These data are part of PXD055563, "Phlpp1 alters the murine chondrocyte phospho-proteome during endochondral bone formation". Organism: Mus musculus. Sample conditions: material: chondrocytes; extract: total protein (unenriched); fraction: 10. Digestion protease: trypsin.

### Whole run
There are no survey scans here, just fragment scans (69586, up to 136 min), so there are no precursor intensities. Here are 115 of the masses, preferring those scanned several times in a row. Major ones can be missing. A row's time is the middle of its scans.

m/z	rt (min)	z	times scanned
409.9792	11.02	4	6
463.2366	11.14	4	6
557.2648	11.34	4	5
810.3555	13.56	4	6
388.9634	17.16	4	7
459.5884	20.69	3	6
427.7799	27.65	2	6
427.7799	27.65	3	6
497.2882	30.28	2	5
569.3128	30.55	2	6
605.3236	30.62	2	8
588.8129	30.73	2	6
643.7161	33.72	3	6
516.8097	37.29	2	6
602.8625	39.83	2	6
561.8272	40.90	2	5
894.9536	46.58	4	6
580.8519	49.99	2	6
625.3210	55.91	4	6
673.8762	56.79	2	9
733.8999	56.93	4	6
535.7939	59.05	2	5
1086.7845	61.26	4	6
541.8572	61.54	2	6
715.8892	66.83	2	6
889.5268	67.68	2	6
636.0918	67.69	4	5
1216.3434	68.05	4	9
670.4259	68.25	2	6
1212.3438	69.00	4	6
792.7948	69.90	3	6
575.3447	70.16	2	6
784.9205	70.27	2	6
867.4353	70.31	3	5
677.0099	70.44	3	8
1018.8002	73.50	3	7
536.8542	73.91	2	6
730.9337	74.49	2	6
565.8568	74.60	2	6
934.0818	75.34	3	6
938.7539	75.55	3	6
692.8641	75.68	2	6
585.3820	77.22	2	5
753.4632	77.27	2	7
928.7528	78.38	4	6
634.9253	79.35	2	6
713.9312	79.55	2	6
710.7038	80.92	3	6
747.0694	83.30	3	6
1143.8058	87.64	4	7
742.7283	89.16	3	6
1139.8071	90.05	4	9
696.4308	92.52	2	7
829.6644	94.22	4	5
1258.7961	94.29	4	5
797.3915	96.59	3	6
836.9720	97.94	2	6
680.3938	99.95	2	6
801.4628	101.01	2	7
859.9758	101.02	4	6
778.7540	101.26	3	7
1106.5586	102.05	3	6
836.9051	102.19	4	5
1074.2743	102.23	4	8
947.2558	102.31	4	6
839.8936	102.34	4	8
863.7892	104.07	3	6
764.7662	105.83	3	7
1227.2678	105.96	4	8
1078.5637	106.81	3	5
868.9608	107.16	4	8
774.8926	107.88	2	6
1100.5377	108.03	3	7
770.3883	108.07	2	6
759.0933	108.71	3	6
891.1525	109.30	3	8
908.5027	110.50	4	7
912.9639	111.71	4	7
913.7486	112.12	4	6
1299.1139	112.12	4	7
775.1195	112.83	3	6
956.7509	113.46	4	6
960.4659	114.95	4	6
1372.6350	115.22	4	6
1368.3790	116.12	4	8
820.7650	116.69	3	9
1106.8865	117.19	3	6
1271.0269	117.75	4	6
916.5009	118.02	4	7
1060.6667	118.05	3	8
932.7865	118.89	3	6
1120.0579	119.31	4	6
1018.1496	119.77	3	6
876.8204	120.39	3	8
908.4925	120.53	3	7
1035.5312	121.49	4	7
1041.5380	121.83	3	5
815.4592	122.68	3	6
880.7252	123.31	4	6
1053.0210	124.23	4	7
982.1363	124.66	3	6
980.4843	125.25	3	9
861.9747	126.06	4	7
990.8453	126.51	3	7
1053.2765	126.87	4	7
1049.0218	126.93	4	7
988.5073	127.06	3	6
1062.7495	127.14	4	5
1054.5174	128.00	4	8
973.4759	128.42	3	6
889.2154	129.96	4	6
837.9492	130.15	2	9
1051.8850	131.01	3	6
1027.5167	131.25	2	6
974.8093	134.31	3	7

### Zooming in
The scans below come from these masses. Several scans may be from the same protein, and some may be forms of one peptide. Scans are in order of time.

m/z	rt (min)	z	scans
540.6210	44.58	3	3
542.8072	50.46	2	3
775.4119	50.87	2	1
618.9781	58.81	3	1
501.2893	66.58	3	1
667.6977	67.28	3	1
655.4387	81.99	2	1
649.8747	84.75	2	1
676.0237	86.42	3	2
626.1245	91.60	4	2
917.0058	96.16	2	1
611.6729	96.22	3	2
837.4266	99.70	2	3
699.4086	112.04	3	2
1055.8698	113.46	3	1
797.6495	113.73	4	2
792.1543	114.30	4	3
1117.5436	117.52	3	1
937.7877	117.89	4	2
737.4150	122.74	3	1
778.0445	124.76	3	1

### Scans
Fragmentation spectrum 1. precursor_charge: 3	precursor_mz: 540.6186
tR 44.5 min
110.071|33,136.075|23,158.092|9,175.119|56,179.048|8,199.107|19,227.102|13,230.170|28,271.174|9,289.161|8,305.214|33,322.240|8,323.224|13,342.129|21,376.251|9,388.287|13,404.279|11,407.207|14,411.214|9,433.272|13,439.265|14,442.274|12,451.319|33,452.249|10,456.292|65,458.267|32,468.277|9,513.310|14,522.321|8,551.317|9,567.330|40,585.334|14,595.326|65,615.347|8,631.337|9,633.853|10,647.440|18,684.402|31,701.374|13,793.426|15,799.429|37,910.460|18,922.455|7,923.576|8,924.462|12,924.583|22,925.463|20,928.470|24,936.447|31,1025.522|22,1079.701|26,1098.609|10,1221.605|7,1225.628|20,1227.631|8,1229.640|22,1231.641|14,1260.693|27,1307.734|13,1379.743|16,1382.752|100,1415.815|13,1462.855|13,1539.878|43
Likeliest peptide: [+304.2071]-H[+15.9949]HPEDVEPALR (0.45) or [+304.2071]-HH[+15.9949]PEDVEPALR (0.25)
Positional isomers that this scan does not fully resolve.
Marked peaks, assuming the first: 175.12 = y1+, 456.29 = y4+, 585.33 = y5+, 684.40 = y6+, 799.43 = y7+, 928.47 = y8+, 1025.52 = y9+, 458.27 = b1+, 595.33 = b2+, 411.21 = b4++, 936.45 = b5+, 158.09 = y1-NH3+, 271.17 = y2-NH3+, 439.27 = y4-NH3+, 910.46 = y8-H2O+, 289.16 = b2-H2O++, 567.33 = a2+, 342.13 = internal-PED, 110.07 = H immonium, 305.21 = whole tag

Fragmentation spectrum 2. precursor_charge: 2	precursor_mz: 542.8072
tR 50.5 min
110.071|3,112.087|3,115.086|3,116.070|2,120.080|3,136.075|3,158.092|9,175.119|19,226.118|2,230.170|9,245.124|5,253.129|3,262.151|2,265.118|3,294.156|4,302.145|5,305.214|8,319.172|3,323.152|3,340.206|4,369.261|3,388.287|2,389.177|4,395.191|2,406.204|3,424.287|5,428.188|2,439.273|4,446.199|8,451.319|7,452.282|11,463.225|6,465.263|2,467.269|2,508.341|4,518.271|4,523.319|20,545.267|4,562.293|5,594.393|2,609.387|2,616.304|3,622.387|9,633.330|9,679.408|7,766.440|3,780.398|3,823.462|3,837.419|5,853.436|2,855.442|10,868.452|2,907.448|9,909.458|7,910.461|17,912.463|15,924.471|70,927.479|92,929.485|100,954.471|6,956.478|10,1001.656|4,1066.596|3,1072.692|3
Likeliest peptide: [+304.2071]-FAVGSGSR (0.99)
Marked peaks: 175.12 = y1+, 262.15 = y2+, 319.17 = y3+, 406.20 = y4+, 463.23 = y5+, 562.29 = y6+, 633.33 = y7+, 452.28 = b1+, 523.32 = b2+, 622.39 = b3+, 679.41 = b4+, 766.44 = b5+, 823.46 = b6+, 158.09 = y1-NH3+, 245.12 = y2-NH3+, 302.15 = y3-NH3+, 389.18 = y4-NH3+, 446.20 = y5-NH3+, 545.27 = y6-NH3+, 616.30 = y7-NH3+, 424.29 = a1+, 594.39 = a3+, 112.09 = R-NH3 immonium, 120.08 = F immonium, 305.21 = whole tag

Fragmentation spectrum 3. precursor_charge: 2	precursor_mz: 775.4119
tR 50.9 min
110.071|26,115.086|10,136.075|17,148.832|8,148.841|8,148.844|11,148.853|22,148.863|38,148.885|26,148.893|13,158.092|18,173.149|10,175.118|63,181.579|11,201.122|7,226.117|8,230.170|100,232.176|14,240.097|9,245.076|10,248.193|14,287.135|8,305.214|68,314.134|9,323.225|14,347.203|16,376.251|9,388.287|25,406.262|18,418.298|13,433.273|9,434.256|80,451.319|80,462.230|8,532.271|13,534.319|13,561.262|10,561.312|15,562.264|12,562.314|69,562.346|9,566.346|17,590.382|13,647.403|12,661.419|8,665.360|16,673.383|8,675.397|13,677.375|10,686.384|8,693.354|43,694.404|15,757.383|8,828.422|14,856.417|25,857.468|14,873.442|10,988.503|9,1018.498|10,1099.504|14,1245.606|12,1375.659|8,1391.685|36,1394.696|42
Likeliest peptide: [+304.2071]-EQMYQDK[+304.2071] (0.99)
Marked peaks: 451.32 = y1+, 566.35 = y2+, 694.40 = y3+, 857.47 = y4+, 988.50 = y5+, 434.26 = b1+, 562.31 = b2+, 693.35 = b3+, 856.42 = b4+, 1099.50 = b6+, 677.38 = y3-NH3+, 406.26 = a1+, 534.32 = a2+, 665.36 = a3+, 828.42 = a4+, 136.08 = Y immonium, 305.21 = whole tag

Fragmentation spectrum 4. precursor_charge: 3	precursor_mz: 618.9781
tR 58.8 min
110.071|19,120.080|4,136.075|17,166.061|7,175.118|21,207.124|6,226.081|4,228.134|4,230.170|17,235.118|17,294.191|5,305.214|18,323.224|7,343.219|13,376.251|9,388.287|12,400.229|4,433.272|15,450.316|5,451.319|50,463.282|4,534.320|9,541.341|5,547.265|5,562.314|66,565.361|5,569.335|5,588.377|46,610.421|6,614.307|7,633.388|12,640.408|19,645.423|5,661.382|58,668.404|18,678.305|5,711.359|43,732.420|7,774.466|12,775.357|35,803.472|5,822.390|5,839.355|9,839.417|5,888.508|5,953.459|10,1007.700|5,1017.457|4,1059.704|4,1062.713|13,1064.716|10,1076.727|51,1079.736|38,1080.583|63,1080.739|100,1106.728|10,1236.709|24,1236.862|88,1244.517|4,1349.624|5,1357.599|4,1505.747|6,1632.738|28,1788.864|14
Likeliest peptide: [+304.2071]-AGEVINQPMM[+15.9949]M[+15.9949]AAR (0.35) or [+304.2071]-AGEVINQPM[+15.9949]MM[+15.9949]AAR (0.35) or [+304.2071]-AGEVINQPM[+15.9949]M[+15.9949]MAAR (0.30)
Positional isomers that this scan does not fully resolve.
Marked peaks, assuming the first: 175.12 = y1+, 839.36 = y7+, 376.25 = b1+, 433.27 = b2+, 562.31 = b3+, 661.38 = b4+, 774.47 = b5+, 888.51 = b6+, 400.23 = y4-CH4SO+, 547.27 = y5-CH4SO+, 678.31 = y6-CH4SO+, 775.36 = y7-CH4SO+, 1017.46 = y9-CH4SO+, 534.32 = a3+, 633.39 = a4+, 305.21 = whole tag

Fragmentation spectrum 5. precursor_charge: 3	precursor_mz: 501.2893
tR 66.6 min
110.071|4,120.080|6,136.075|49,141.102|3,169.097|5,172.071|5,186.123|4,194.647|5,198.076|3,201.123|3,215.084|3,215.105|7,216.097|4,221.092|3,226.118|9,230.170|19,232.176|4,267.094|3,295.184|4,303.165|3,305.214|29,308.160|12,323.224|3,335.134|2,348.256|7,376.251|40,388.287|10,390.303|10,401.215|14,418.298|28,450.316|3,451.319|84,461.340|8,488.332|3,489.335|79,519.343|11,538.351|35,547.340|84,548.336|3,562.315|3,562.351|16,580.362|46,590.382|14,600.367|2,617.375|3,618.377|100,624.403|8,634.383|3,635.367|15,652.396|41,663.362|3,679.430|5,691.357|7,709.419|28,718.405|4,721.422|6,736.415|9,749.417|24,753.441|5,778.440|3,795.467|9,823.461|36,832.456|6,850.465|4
Likeliest peptide: [+304.2071]-LEAMTNSK[+304.2071] (0.99)
Marked peaks: 451.32 = y1+, 538.35 = y2+, 652.40 = y3+, 753.44 = y4+, 418.30 = b1+, 547.34 = b2+, 618.38 = b3+, 749.42 = b4+, 850.47 = b5+, 634.38 = y3-H2O+, 635.37 = y3-NH3+, 736.42 = y4-NH3+, 600.37 = b3-H2O+, 832.46 = b5-H2O+, 390.30 = a1+, 519.34 = a2+, 590.38 = a3+, 721.42 = a4+, 216.10 = internal-TN, 305.21 = whole tag

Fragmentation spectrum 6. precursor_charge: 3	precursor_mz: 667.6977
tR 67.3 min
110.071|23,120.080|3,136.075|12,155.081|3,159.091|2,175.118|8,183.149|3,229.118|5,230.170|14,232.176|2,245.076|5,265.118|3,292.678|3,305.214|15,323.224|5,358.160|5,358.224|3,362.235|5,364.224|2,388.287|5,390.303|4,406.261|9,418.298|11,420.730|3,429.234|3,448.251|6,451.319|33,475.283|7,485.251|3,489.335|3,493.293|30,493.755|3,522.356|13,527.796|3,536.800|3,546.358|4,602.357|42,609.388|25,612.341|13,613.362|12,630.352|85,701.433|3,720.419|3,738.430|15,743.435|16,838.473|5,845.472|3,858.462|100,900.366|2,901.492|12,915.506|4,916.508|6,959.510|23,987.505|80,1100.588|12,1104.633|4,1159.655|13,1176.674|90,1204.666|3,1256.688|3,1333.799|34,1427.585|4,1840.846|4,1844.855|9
Likeliest peptide: [+304.2071]-TSHIDELYESAK[+304.2071] (0.99)
Marked peaks: 451.32 = y1+, 522.36 = y2+, 609.39 = y3+, 738.43 = y4+, 901.49 = y5+, 406.26 = b1+, 493.29 = b2+, 630.35 = b3+, 743.44 = b4+, 858.46 = b5+, 987.51 = b6+, 1100.59 = b7+, 720.42 = y4-H2O+, 475.28 = b2-H2O+, 612.34 = b3-H2O+, 420.73 = b5-H2O++, 485.25 = b6-H2O++, 602.36 = a3+, 959.51 = a6+, 229.12 = internal-ID, 245.08 = internal-DE, 358.16 = internal-IDE, 110.07 = H immonium, 136.08 = Y immonium, 305.21 = whole tag

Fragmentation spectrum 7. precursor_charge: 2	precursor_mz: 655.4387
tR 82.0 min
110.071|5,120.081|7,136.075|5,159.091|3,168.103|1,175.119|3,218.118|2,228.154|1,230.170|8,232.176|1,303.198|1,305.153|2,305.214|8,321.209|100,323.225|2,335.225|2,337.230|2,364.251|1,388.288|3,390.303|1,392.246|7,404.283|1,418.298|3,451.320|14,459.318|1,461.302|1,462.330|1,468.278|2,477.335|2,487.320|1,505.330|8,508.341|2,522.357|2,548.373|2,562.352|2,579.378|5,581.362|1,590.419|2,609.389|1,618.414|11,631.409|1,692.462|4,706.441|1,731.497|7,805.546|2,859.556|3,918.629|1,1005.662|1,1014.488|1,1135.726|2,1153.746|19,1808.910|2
Likeliest peptide: [+304.2071]-SLGLAIK[+304.2071] (0.80)
Marked peaks: 451.32 = y1+, 805.55 = y5+, 918.63 = y6+, 392.25 = b1+, 505.33 = b2+, 562.35 = b3+, 859.56 = b6+, 618.41 = y3-NH3+, 731.50 = y4-NH3+, 487.32 = b2-H2O+, 364.25 = a1+, 477.34 = a2+, 305.21 = whole tag

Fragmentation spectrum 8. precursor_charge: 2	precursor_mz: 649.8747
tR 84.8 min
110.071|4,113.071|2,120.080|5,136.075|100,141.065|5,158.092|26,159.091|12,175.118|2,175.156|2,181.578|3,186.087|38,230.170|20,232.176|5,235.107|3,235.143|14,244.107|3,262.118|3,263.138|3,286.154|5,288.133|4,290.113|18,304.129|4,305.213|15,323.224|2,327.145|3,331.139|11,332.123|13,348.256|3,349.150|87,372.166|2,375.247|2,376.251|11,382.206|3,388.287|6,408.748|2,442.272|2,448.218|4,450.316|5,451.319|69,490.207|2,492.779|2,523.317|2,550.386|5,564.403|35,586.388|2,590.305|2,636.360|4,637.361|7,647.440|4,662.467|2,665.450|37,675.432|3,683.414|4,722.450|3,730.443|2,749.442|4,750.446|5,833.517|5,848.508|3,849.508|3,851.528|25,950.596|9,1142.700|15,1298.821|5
Likeliest peptide: NAYVWTLK[+304.2071] (0.99)
Marked peaks: 451.32 = y1+, 564.40 = y2+, 665.45 = y3+, 851.53 = y4+, 950.60 = y5+, 186.09 = b2+, 349.15 = b3+, 448.22 = b4+, 647.44 = y3-H2O+, 833.52 = y4-H2O+, 331.14 = b3-H2O+, 332.12 = b3-NH3+, 158.09 = a2+, 235.11 = internal-AY, 235.14 = internal-YV-CO, 263.14 = internal-YV, 286.15 = internal-VW, 288.13 = internal-WT, 136.08 = Y immonium, 159.09 = W immonium, 305.21 = whole tag

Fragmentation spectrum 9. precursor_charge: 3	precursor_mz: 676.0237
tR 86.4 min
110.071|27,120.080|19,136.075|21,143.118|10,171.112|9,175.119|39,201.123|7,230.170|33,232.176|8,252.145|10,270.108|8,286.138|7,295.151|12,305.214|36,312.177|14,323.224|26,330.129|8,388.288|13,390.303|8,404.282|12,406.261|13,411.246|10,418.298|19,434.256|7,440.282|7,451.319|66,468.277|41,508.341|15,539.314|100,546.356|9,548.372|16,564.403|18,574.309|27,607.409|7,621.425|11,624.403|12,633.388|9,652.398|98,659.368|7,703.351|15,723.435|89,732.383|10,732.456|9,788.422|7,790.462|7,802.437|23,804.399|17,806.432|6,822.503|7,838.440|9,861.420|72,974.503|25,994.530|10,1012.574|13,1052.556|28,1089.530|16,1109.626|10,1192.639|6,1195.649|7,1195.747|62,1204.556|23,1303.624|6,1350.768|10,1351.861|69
Likeliest peptide: [+304.2071]-YAIAVN[+0.9840]DLGTEYVHR (0.99)
Marked peaks: 175.12 = y1+, 312.18 = y2+, 411.25 = y3+, 574.31 = y4+, 703.35 = y5+, 804.40 = y6+, 861.42 = y7+, 974.50 = y8+, 1089.53 = y9+, 1204.56 = y10+, 1303.62 = y11+, 468.28 = b1+, 539.31 = b2+, 652.40 = b3+, 723.44 = b4+, 822.50 = b5+, 1052.56 = b7+, 295.15 = y2-NH3+, 440.28 = a1+, 624.40 = a3+, 143.12 = internal-AV-CO, 171.11 = internal-AV, 286.14 = internal-AVN[+0.9840], 330.13 = internal-VN[+0.9840]D, 110.07 = H immonium, 136.08 = Y immonium, 305.21 = whole tag

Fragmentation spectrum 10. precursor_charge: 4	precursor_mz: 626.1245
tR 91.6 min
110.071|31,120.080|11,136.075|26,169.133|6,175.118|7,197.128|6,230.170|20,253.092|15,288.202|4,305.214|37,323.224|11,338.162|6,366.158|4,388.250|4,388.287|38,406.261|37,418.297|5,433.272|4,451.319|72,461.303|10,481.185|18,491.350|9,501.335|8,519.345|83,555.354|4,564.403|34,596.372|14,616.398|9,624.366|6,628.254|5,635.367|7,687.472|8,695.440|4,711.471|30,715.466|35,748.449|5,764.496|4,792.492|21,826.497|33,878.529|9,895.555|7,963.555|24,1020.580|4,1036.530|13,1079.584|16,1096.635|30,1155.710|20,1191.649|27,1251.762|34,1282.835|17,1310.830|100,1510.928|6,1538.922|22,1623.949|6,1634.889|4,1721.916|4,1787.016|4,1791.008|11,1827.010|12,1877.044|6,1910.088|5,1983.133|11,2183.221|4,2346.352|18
Likeliest peptide: [+304.2071]-TIPVYK[+304.2071]PMHDFLK[+304.2071] (0.99)
Marked peaks: 451.32 = y1+, 564.40 = y2+, 711.47 = y3+, 826.50 = y4+, 963.56 = y5+, 1191.65 = y7+, 1623.95 = y8+, 1787.02 = y9+, 1983.13 = y11+, 406.26 = b1+, 519.35 = b2+, 616.40 = b3+, 715.47 = b4+, 878.53 = b5+, 1310.83 = b6+, 1538.92 = b8+, 1791.01 = b10+, 501.34 = b2-H2O+, 695.44 = b7-H2O++, 491.35 = a2+, 687.47 = a4+, 1282.84 = a6+, 1510.93 = a8+, 169.13 = internal-PV-CO, 197.13 = internal-PV, 253.09 = internal-HD, 366.16 = internal-PMH, 481.19 = internal-PMHD, 596.37 = internal-YK[+304.2071], 628.25 = internal-PMHDF, 792.49 = internal-PVYK[+304.2071], 1020.58 = internal-PVYK[+304.2071]PM, 110.07 = H immonium, 120.08 = F immonium, 136.08 = Y immonium, 305.21 = whole tag

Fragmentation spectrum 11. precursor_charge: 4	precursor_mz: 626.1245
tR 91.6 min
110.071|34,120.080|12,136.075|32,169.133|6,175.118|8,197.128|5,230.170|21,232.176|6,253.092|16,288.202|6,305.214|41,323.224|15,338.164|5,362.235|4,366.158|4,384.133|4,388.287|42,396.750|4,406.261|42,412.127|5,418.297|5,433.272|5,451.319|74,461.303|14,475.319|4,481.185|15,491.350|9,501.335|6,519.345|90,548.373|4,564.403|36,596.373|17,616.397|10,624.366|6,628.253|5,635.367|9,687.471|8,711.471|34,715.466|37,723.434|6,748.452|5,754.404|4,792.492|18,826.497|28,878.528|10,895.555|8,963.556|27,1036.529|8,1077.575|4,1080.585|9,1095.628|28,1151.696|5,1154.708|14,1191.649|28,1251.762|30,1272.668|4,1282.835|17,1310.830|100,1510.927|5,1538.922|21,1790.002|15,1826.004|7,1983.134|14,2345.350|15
The same precursor as scan 10 and at about the same time. Recurring here: scan 10's b8+, y1+, y2+, y3+, y4+, y5+, y7+ and y11+.
Likeliest peptide: [+304.2071]-TIPVYK[+304.2071]PMHDFLK[+304.2071] (0.99)
Marked peaks: 451.32 = y1+, 564.40 = y2+, 711.47 = y3+, 826.50 = y4+, 963.56 = y5+, 1191.65 = y7+, 1983.13 = y11+, 406.26 = b1+, 519.35 = b2+, 616.40 = b3+, 715.47 = b4+, 878.53 = b5+, 1310.83 = b6+, 1538.92 = b8+, 1077.58 = y6-NH3+, 501.34 = b2-H2O+, 491.35 = a2+, 687.47 = a4+, 1282.84 = a6+, 1510.93 = a8+, 169.13 = internal-PV-CO, 197.13 = internal-PV, 253.09 = internal-HD, 366.16 = internal-PMH, 384.13 = internal-MHD, 481.19 = internal-PMHD, 596.37 = internal-YK[+304.2071], 628.25 = internal-PMHDF, 792.49 = internal-PVYK[+304.2071], 110.07 = H immonium, 120.08 = F immonium, 136.08 = Y immonium, 305.21 = whole tag

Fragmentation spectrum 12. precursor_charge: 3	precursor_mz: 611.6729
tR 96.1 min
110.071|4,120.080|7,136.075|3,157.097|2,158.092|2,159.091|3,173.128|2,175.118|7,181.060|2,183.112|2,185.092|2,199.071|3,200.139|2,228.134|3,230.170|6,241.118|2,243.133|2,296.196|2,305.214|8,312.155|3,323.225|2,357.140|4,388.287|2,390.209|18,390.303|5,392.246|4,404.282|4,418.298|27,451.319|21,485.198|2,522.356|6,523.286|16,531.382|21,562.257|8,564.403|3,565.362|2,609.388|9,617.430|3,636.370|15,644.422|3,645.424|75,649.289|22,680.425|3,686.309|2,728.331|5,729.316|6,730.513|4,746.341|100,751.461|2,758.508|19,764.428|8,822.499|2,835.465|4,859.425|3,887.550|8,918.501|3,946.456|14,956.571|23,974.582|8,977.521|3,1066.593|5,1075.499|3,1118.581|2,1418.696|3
Likeliest peptide: [+304.2071]-LLNLESLPSGDQSR (0.99)
Marked peaks: 175.12 = y1+, 390.21 = y3+, 562.26 = y5+, 649.29 = y6+, 746.34 = y7+, 859.43 = y8+, 946.46 = y9+, 1075.50 = y10+, 418.30 = b1+, 531.38 = b2+, 645.42 = b3+, 758.51 = b4+, 887.55 = b5+, 974.58 = b6+, 158.09 = y1-NH3+, 728.33 = y7-H2O+, 729.32 = y7-NH3+, 956.57 = b6-H2O+, 390.30 = a1+, 617.43 = a3+, 730.51 = a4+, 157.10 = internal-PS-CO, 185.09 = internal-PS, 200.14 = internal-LN-CO, 228.13 = internal-LN, 243.13 = internal-LE, 357.14 = internal-PSGD, 485.20 = internal-PSGDQ, 305.21 = whole tag

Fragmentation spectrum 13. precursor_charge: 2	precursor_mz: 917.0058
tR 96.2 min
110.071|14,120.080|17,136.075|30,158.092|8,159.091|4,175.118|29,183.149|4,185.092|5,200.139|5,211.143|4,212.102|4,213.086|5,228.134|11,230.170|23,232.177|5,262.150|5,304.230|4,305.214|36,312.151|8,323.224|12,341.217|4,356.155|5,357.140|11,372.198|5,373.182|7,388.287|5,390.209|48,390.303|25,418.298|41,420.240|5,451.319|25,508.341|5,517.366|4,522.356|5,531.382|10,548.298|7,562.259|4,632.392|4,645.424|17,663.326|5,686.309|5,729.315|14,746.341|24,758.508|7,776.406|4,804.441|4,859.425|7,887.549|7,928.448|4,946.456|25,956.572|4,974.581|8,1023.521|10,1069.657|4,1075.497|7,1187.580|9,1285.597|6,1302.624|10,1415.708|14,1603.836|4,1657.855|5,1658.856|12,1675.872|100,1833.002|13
The same neutral mass as scan 12, in a different charge state and at about the same time. Shared peaks include scan 12's b6+, y1+, y3+, y5+, y7+, y8+, y9+ and y10+.
Likeliest peptide: [+304.2071]-LLNLESLPSGDQSR (0.99)
Marked peaks: 175.12 = y1+, 262.15 = y2+, 390.21 = y3+, 562.26 = y5+, 746.34 = y7+, 859.43 = y8+, 946.46 = y9+, 1075.50 = y10+, 1302.62 = y12+, 1415.71 = y13+, 418.30 = b1+, 531.38 = b2+, 645.42 = b3+, 758.51 = b4+, 887.55 = b5+, 974.58 = b6+, 158.09 = y1-NH3+, 372.20 = y3-H2O+, 373.18 = y3-NH3+, 729.32 = y7-NH3+, 928.45 = y9-H2O+, 1285.60 = y12-NH3+, 956.57 = b6-H2O+, 1069.66 = b7-H2O+, 390.30 = a1+, 1833.00 = parent+, 183.15 = internal-LP-CO, 185.09 = internal-PS, 200.14 = internal-LN-CO, 211.14 = internal-LP, 228.13 = internal-LN, 341.22 = internal-LNL, 357.14 = internal-PSGD, 305.21 = whole tag

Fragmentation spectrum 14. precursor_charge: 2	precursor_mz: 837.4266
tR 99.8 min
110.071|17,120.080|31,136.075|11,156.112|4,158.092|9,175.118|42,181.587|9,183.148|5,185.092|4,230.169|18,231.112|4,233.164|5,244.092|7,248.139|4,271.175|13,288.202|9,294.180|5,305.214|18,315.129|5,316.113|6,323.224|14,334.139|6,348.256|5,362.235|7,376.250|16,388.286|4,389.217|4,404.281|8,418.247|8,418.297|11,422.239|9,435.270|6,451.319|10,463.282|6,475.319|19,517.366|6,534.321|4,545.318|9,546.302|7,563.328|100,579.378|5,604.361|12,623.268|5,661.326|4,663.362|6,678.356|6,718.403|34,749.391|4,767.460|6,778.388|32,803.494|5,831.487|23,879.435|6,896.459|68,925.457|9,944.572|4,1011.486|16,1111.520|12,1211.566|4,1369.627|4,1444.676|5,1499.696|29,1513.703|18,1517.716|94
Likeliest peptide: [+304.2071]-GTAEDFADQFLR (0.99)
Marked peaks: 175.12 = y1+, 288.20 = y2+, 435.27 = y3+, 563.33 = y4+, 678.36 = y5+, 749.39 = y6+, 896.46 = y7+, 1011.49 = y8+, 1211.57 = y10+, 362.24 = b1+, 463.28 = b2+, 534.32 = b3+, 663.36 = b4+, 778.39 = b5+, 925.46 = b6+, 1111.52 = b8+, 158.09 = y1-NH3+, 271.18 = y2-NH3+, 418.25 = y3-NH3+, 545.32 = y4-H2O+, 546.30 = y4-NH3+, 661.33 = y5-NH3+, 879.44 = y7-NH3+, 1369.63 = b10-NH3+, 244.09 = internal-DQ, 315.13 = internal-ADQ, 316.11 = internal-AED, 334.14 = internal-DFA, 389.22 = internal-QFL, 120.08 = F immonium, 305.21 = whole tag

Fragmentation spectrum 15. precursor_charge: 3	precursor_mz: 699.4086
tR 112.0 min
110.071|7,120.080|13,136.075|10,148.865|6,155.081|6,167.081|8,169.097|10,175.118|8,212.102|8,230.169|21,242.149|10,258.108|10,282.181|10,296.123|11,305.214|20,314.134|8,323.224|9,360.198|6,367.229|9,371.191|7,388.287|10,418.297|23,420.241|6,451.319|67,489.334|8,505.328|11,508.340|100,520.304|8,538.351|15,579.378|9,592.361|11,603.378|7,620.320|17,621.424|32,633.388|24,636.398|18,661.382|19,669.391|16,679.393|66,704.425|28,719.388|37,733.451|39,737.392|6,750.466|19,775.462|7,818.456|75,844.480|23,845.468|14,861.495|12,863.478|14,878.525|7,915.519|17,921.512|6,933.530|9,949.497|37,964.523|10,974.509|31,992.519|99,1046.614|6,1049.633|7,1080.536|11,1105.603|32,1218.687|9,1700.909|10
Likeliest peptide: [+304.2071]-LSSSPSEILQELGK[+304.2071] (0.99)
Marked peaks: 451.32 = y1+, 508.34 = y2+, 621.42 = y3+, 750.47 = y4+, 878.53 = y5+, 418.30 = b1+, 505.33 = b2+, 592.36 = b3+, 679.39 = b4+, 863.48 = b6+, 992.52 = b7+, 1105.60 = b8+, 1218.69 = b9+, 861.50 = y5-NH3+, 661.38 = b4-H2O+, 845.47 = b6-H2O+, 974.51 = b7-H2O+, 964.52 = a7+, 242.15 = internal-LQ, 258.11 = internal-QE, 296.12 = internal-PSE-H2O, 314.13 = internal-PSE, 371.19 = internal-LQE, 305.21 = whole tag

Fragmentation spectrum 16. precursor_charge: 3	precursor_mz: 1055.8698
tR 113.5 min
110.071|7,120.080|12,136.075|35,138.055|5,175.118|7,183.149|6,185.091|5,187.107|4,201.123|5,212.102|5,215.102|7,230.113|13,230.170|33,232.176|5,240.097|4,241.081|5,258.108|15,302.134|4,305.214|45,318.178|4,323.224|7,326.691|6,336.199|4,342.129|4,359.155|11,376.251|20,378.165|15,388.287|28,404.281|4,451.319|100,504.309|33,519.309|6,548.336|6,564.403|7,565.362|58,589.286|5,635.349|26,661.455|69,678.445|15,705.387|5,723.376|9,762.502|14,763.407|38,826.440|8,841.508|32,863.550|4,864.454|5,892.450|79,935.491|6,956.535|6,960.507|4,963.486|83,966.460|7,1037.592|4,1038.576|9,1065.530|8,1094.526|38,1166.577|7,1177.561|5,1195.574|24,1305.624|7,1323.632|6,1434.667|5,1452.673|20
Likeliest peptide: [+304.2071]-AQMQEAMTQEVSDVFSDTTTPIK[+304.2071] (0.99)
Marked peaks: 451.32 = y1+, 564.40 = y2+, 661.46 = y3+, 762.50 = y4+, 863.55 = y5+, 376.25 = b1+, 504.31 = b2+, 635.35 = b3+, 763.41 = b4+, 892.45 = b5+, 963.49 = b6+, 1094.53 = b7+, 1195.57 = b8+, 1323.63 = b9+, 1452.67 = b10+, 1177.56 = b8-H2O+, 1305.62 = b9-H2O+, 1434.67 = b10-H2O+, 864.45 = a5+, 935.49 = a6+, 187.11 = internal-VS, 212.10 = internal-TQ-H2O, 215.10 = internal-DV, 230.11 = internal-TQ, 240.10 = internal-QE-H2O, 258.11 = internal-QE, 302.13 = internal-VSD, 359.16 = internal-TQE, 120.08 = F immonium, 305.21 = whole tag

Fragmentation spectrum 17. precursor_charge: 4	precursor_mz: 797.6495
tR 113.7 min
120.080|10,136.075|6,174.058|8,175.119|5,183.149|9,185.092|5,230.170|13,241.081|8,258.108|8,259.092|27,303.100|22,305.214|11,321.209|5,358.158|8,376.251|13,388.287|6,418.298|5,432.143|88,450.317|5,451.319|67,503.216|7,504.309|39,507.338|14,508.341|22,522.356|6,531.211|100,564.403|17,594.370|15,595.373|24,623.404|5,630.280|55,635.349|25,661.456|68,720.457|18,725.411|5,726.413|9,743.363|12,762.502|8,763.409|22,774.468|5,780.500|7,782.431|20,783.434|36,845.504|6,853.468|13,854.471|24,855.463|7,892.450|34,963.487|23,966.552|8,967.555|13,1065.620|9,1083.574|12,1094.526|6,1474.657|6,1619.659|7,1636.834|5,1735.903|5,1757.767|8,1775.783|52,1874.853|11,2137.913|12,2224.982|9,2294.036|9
Against scan 16, this peptide measures about 21.98 Da heavier. The peaks in common include scan 16's b4+, b5+, b6+, b7+, y1+, y2+, y3+ and y4+. Moved by the same mass: scan 16's b10+ to 1474.66.
Likeliest peptide: [+304.2071]-AQMQEAMTQEVSDVFSDTTTPIK[+304.2071] with a sodium ion in place of a proton (+21.982 Da); the site is not settled (0.90)
Marked peaks: 451.32 = y1+, 564.40 = y2+, 661.46 = y3+, 762.50 = y4+, 376.25 = b1+, 504.31 = b2+, 635.35 = b3+, 763.41 = b4+, 892.45 = b5+, 963.49 = b6+, 1094.53 = b7+, 1474.66 = b10+, 1775.78 = b13+, 1874.85 = b14+, 1757.77 = b13-H2O+, 120.08 = F immonium, 305.21 = whole tag

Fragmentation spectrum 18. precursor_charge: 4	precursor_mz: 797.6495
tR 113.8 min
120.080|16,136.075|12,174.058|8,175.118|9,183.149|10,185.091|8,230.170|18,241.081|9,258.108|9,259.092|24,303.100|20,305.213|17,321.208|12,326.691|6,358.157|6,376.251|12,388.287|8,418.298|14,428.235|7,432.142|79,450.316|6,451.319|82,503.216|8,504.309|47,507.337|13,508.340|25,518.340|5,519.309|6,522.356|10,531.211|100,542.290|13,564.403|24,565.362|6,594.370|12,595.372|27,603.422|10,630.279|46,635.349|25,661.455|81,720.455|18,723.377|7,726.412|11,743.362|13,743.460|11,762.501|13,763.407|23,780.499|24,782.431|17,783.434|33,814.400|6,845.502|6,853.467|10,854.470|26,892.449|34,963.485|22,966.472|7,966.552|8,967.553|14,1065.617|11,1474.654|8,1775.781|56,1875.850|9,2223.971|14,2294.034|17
The same precursor as scan 17 and at about the same time. Recurring here: scan 17's b5+, b6+, b10+, b13+, y1+, y2+, y3+ and y4+.
Likeliest peptide: [+304.2071]-AQMQEAMTQEVSDVFSDTTTPIK[+304.2071], carrying a sodium ion in place of a proton (+21.982 Da) at an undetermined site (0.90)
Marked peaks: 451.32 = y1+, 564.40 = y2+, 661.46 = y3+, 762.50 = y4+, 376.25 = b1+, 504.31 = b2+, 635.35 = b3+, 763.41 = b4+, 892.45 = b5+, 963.49 = b6+, 1474.65 = b10+, 1775.78 = b13+, 2223.97 = b17+, 120.08 = F immonium, 305.21 = whole tag

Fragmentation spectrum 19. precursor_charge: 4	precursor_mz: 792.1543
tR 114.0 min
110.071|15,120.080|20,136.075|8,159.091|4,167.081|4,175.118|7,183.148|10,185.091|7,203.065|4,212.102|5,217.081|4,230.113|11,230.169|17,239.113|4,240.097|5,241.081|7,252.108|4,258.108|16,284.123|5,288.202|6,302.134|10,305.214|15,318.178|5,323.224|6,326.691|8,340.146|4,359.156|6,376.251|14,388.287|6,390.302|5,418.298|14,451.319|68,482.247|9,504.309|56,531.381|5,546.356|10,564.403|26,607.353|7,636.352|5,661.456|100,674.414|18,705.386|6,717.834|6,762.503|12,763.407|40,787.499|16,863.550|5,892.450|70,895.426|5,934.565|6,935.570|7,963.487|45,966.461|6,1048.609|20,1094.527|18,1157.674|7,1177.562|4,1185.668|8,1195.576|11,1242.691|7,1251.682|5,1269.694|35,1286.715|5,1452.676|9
The same neutral mass as scan 16, at another charge. Shared peaks include that scan's b7+, b8+, b10+, y1+, y2+, y3+, y4+ and y5+.
Likeliest peptide: [+304.2071]-AQMQEAMTQEVSDVFSDTTTPIK[+304.2071] (0.99)
Marked peaks: 451.32 = y1+, 564.40 = y2+, 661.46 = y3+, 762.50 = y4+, 863.55 = y5+, 376.25 = b1+, 504.31 = b2+, 763.41 = b4+, 892.45 = b5+, 963.49 = b6+, 1094.53 = b7+, 1195.58 = b8+, 1452.68 = b10+, 1177.56 = b8-H2O+, 607.35 = a3+, 203.07 = internal-SD, 212.10 = internal-TQ-H2O, 217.08 = internal-DT, 230.11 = internal-TQ, 240.10 = internal-QE-H2O, 258.11 = internal-QE, 284.12 = internal-VSD-H2O, 302.13 = internal-VSD, 359.16 = internal-TQE, 120.08 = F immonium, 305.21 = whole tag

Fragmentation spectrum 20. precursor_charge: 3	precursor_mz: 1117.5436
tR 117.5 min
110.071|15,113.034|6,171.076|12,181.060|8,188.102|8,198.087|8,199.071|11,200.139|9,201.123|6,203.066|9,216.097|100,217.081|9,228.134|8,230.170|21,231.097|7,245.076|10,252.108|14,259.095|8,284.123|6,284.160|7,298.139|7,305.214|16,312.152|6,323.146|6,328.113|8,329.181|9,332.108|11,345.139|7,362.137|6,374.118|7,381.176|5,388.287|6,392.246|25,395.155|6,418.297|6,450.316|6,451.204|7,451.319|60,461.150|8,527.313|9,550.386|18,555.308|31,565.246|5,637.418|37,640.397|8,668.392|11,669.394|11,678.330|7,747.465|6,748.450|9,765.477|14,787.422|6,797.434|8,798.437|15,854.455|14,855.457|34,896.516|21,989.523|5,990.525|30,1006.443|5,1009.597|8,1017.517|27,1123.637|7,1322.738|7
Likeliest peptide: TNISDEESEQATEMLVHNAQNLMQSVK[+304.2071] (0.90)
Marked peaks: 451.32 = y1+, 550.39 = y2+, 637.42 = y3+, 765.48 = y4+, 896.52 = y5+, 1009.60 = y6+, 1123.64 = y7+, 1322.74 = y9+, 787.42 = y11++, 216.10 = b2+, 329.18 = b3+, 747.47 = y4-H2O+, 748.45 = y4-NH3+, 198.09 = b2-H2O+, 199.07 = b2-NH3+, 312.15 = b3-NH3+, 188.10 = a2+, 200.14 = internal-NI-CO, 201.12 = internal-IS, 203.07 = internal-SD, 217.08 = internal-ES, 228.13 = internal-NI, 231.10 = internal-TE, 245.08 = internal-DE, 252.11 = internal-HN, 323.15 = internal-HNA, 332.11 = internal-SDE, 345.14 = internal-SEQ, 362.14 = internal-TEM, 374.12 = internal-DEE, 451.20 = internal-HNAQ, 461.15 = internal-SDEE, 110.07 = H immonium, 305.21 = whole tag

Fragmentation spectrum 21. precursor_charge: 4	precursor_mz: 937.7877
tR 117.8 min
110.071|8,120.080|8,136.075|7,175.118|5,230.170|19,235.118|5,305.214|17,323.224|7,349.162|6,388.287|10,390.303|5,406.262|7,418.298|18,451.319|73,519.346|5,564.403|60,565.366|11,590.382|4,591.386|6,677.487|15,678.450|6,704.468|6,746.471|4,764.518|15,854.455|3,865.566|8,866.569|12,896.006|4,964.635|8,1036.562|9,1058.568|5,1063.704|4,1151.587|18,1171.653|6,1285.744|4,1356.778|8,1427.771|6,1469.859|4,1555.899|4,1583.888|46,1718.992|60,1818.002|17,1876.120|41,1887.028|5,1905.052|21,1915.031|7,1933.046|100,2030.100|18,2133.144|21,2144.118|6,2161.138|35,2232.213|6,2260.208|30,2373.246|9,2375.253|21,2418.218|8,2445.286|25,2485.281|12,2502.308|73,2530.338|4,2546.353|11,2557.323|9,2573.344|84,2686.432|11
Likeliest peptide: [+304.2071]-LFLNEDDK[+304.2071]PHNPMVNAGAIVVTSLIK[+304.2071] (0.99)
Marked peaks: 451.32 = y1+, 564.40 = y2+, 677.49 = y3+, 764.52 = y4+, 865.57 = y5+, 964.64 = y6+, 1063.70 = y7+, 1356.78 = y20++, 418.30 = b1+, 565.37 = b2+, 678.45 = b3+, 1036.56 = b6+, 1151.59 = b7+, 1583.89 = b8+, 1818.00 = b10+, 2373.25 = b15+, 1915.03 = b11-NH3+, 390.30 = a1+, 1555.90 = a8+, 349.16 = internal-PHN, 110.07 = H immonium, 120.08 = F immonium, 305.21 = whole tag

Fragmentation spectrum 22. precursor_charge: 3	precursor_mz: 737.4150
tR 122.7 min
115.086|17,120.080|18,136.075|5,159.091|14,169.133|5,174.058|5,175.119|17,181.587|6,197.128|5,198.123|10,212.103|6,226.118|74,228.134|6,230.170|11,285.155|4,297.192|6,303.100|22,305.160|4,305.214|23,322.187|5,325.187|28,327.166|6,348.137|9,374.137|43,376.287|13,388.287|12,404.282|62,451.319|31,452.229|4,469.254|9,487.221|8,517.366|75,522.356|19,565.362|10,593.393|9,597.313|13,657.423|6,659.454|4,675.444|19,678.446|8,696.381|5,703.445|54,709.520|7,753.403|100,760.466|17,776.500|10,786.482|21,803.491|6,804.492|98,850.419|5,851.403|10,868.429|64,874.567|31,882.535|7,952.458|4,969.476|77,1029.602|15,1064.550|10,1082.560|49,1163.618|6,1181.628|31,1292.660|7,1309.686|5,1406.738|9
Likeliest peptide: [+304.2071]-VLWTPQVLTN[+0.9840]GVQFFR (0.99)
Marked peaks: 175.12 = y1+, 322.19 = y2+, 469.25 = y3+, 597.31 = y4+, 696.38 = y5+, 753.40 = y6+, 868.43 = y7+, 969.48 = y8+, 1082.56 = y9+, 1181.63 = y10+, 1309.69 = y11+, 1406.74 = y12+, 404.28 = b1+, 517.37 = b2+, 703.45 = b3+, 804.49 = b4+, 1029.60 = b6+, 305.16 = y2-NH3+, 452.23 = y3-NH3+, 851.40 = y7-NH3+, 952.46 = y8-NH3+, 1064.55 = y9-H2O+, 1163.62 = y10-H2O+, 1292.66 = y11-NH3+, 786.48 = b4-H2O+, 376.29 = a1+, 675.44 = a3+, 776.50 = a4+, 198.12 = internal-PQ-CO, 226.12 = internal-PQ, 228.13 = internal-QV, 285.16 = internal-GVQ, 325.19 = internal-PQV, 327.17 = internal-TPQ, 120.08 = F immonium, 159.09 = W immonium, 305.21 = whole tag

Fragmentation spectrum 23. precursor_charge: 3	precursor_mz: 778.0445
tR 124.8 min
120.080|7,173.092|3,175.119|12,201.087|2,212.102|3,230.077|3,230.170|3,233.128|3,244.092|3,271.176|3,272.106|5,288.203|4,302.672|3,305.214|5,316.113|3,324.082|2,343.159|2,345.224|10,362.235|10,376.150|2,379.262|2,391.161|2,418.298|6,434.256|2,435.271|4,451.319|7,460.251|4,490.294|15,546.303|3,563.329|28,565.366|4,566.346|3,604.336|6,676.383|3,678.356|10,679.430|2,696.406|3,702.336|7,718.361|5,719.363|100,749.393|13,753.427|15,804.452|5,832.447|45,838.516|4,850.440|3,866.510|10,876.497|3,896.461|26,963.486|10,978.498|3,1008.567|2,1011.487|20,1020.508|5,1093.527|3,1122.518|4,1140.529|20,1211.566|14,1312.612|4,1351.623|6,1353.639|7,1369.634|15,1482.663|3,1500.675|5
Relative to scan 14, this peptide measures about 658.27 Da heavier. Recurring here: scan 14's y2+, y3+, y4+, y5+, y6+, y7+, y8+ and y10+.
Likeliest peptide: [+304.2071]-GQNDLMGTAEDFADQFLR (0.99)
Marked peaks: 175.12 = y1+, 288.20 = y2+, 435.27 = y3+, 563.33 = y4+, 678.36 = y5+, 749.39 = y6+, 896.46 = y7+, 1011.49 = y8+, 1140.53 = y9+, 1211.57 = y10+, 1312.61 = y11+, 1369.63 = y12+, 1500.68 = y13+, 362.24 = b1+, 490.29 = b2+, 604.34 = b3+, 719.36 = b4+, 832.45 = b5+, 963.49 = b6+, 1020.51 = b7+, 271.18 = y2-NH3+, 546.30 = y4-NH3+, 1122.52 = y9-H2O+, 1351.62 = y12-H2O+, 1482.66 = y13-H2O+, 702.34 = b4-NH3+, 804.45 = a5+, 173.09 = internal-TA, 201.09 = internal-AE, 230.08 = internal-ND, 244.09 = internal-DQ, 316.11 = internal-AED, 343.16 = internal-NDL, 391.16 = internal-DQF, 120.08 = F immonium, 305.21 = whole tag

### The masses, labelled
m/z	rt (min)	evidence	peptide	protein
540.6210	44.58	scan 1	[+304.2071]-H[+15.9949]HPEDVEPALR (only a guess)	Akr1a1, if the peptide is right
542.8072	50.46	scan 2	[+304.2071]-FAVGSGSR	Arpc1b
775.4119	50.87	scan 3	[+304.2071]-EQMYQDK[+304.2071]	Suds3
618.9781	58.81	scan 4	[+304.2071]-AGEVINQPMM[+15.9949]M[+15.9949]AAR (site uncertain)	Vcl
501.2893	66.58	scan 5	[+304.2071]-LEAMTNSK[+304.2071]	Vcl
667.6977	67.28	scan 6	[+304.2071]-TSHIDELYESAK[+304.2071]	Gls
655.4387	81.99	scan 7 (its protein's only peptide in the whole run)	[+304.2071]-SLGLAIK[+304.2071] (uncertain)	Gpr179, if the peptide is right (rests on one peptide)
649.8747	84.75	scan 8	NAYVWTLK[+304.2071]	Arpc1b
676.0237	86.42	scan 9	[+304.2071]-YAIAVN[+0.9840]DLGTEYVHR	Gls
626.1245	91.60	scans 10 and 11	[+304.2071]-TIPVYK[+304.2071]PMHDFLK[+304.2071]	Surf4
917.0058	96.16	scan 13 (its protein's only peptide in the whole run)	[+304.2071]-LLNLESLPSGDQSR	Supv3l1 (rests on one peptide)
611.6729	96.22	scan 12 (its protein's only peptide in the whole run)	[+304.2071]-LLNLESLPSGDQSR	Supv3l1 (rests on one peptide)
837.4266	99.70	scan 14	[+304.2071]-GTAEDFADQFLR	Surf4
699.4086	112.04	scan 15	[+304.2071]-LSSSPSEILQELGK[+304.2071]	Gls
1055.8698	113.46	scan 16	[+304.2071]-AQMQEAMTQEVSDVFSDTTTPIK[+304.2071]	Vcl
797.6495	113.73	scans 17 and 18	[+304.2071]-AQMQEAMTQEVSDVFSDTTTPIK[+304.2071] and a sodium ion in place of a proton (+21.982 Da), position not fixed by the fragments	Vcl
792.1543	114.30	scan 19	[+304.2071]-AQMQEAMTQEVSDVFSDTTTPIK[+304.2071]	Vcl
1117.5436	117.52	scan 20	TNISDEESEQATEMLVHNAQNLMQSVK[+304.2071]	Vcl
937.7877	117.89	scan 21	[+304.2071]-LFLNEDDK[+304.2071]PHNPMVNAGAIVVTSLIK[+304.2071]	Gls
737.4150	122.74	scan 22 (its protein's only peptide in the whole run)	[+304.2071]-VLWTPQVLTN[+0.9840]GVQFFR	Galm (rests on one peptide)
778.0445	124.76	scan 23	[+304.2071]-GQNDLMGTAEDFADQFLR	Surf4

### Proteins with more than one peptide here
- Scans 2 and 8: 2 peptides of Actin-related protein 2/3 complex subunit 1B (Arpc1b, Q9WV32). These scans cover residues 75-82 and 111-118 of its 372 residues.
- Scans 4, 5, 16, 17, 18, 19 and 20: 4 peptides of Vinculin (Vcl, Q64727). These scans cover residues 374-381, 585-607, 890-903 and 1009-1035 of its 1066 residues.
- Scans 6, 9, 15 and 21: 4 peptides of Glutaminase kidney isoform, mitochondrial (Gls, D3Z7P3). These scans cover residues 72-85, 233-244, 298-312 and 326-351 of its 674 residues.
- Scans 10, 11, 14 and 23: 3 peptides of Surfeit locus protein 4 (Surf4, Q64310). These scans cover residues 2-19 and 224-236 of its 269 residues.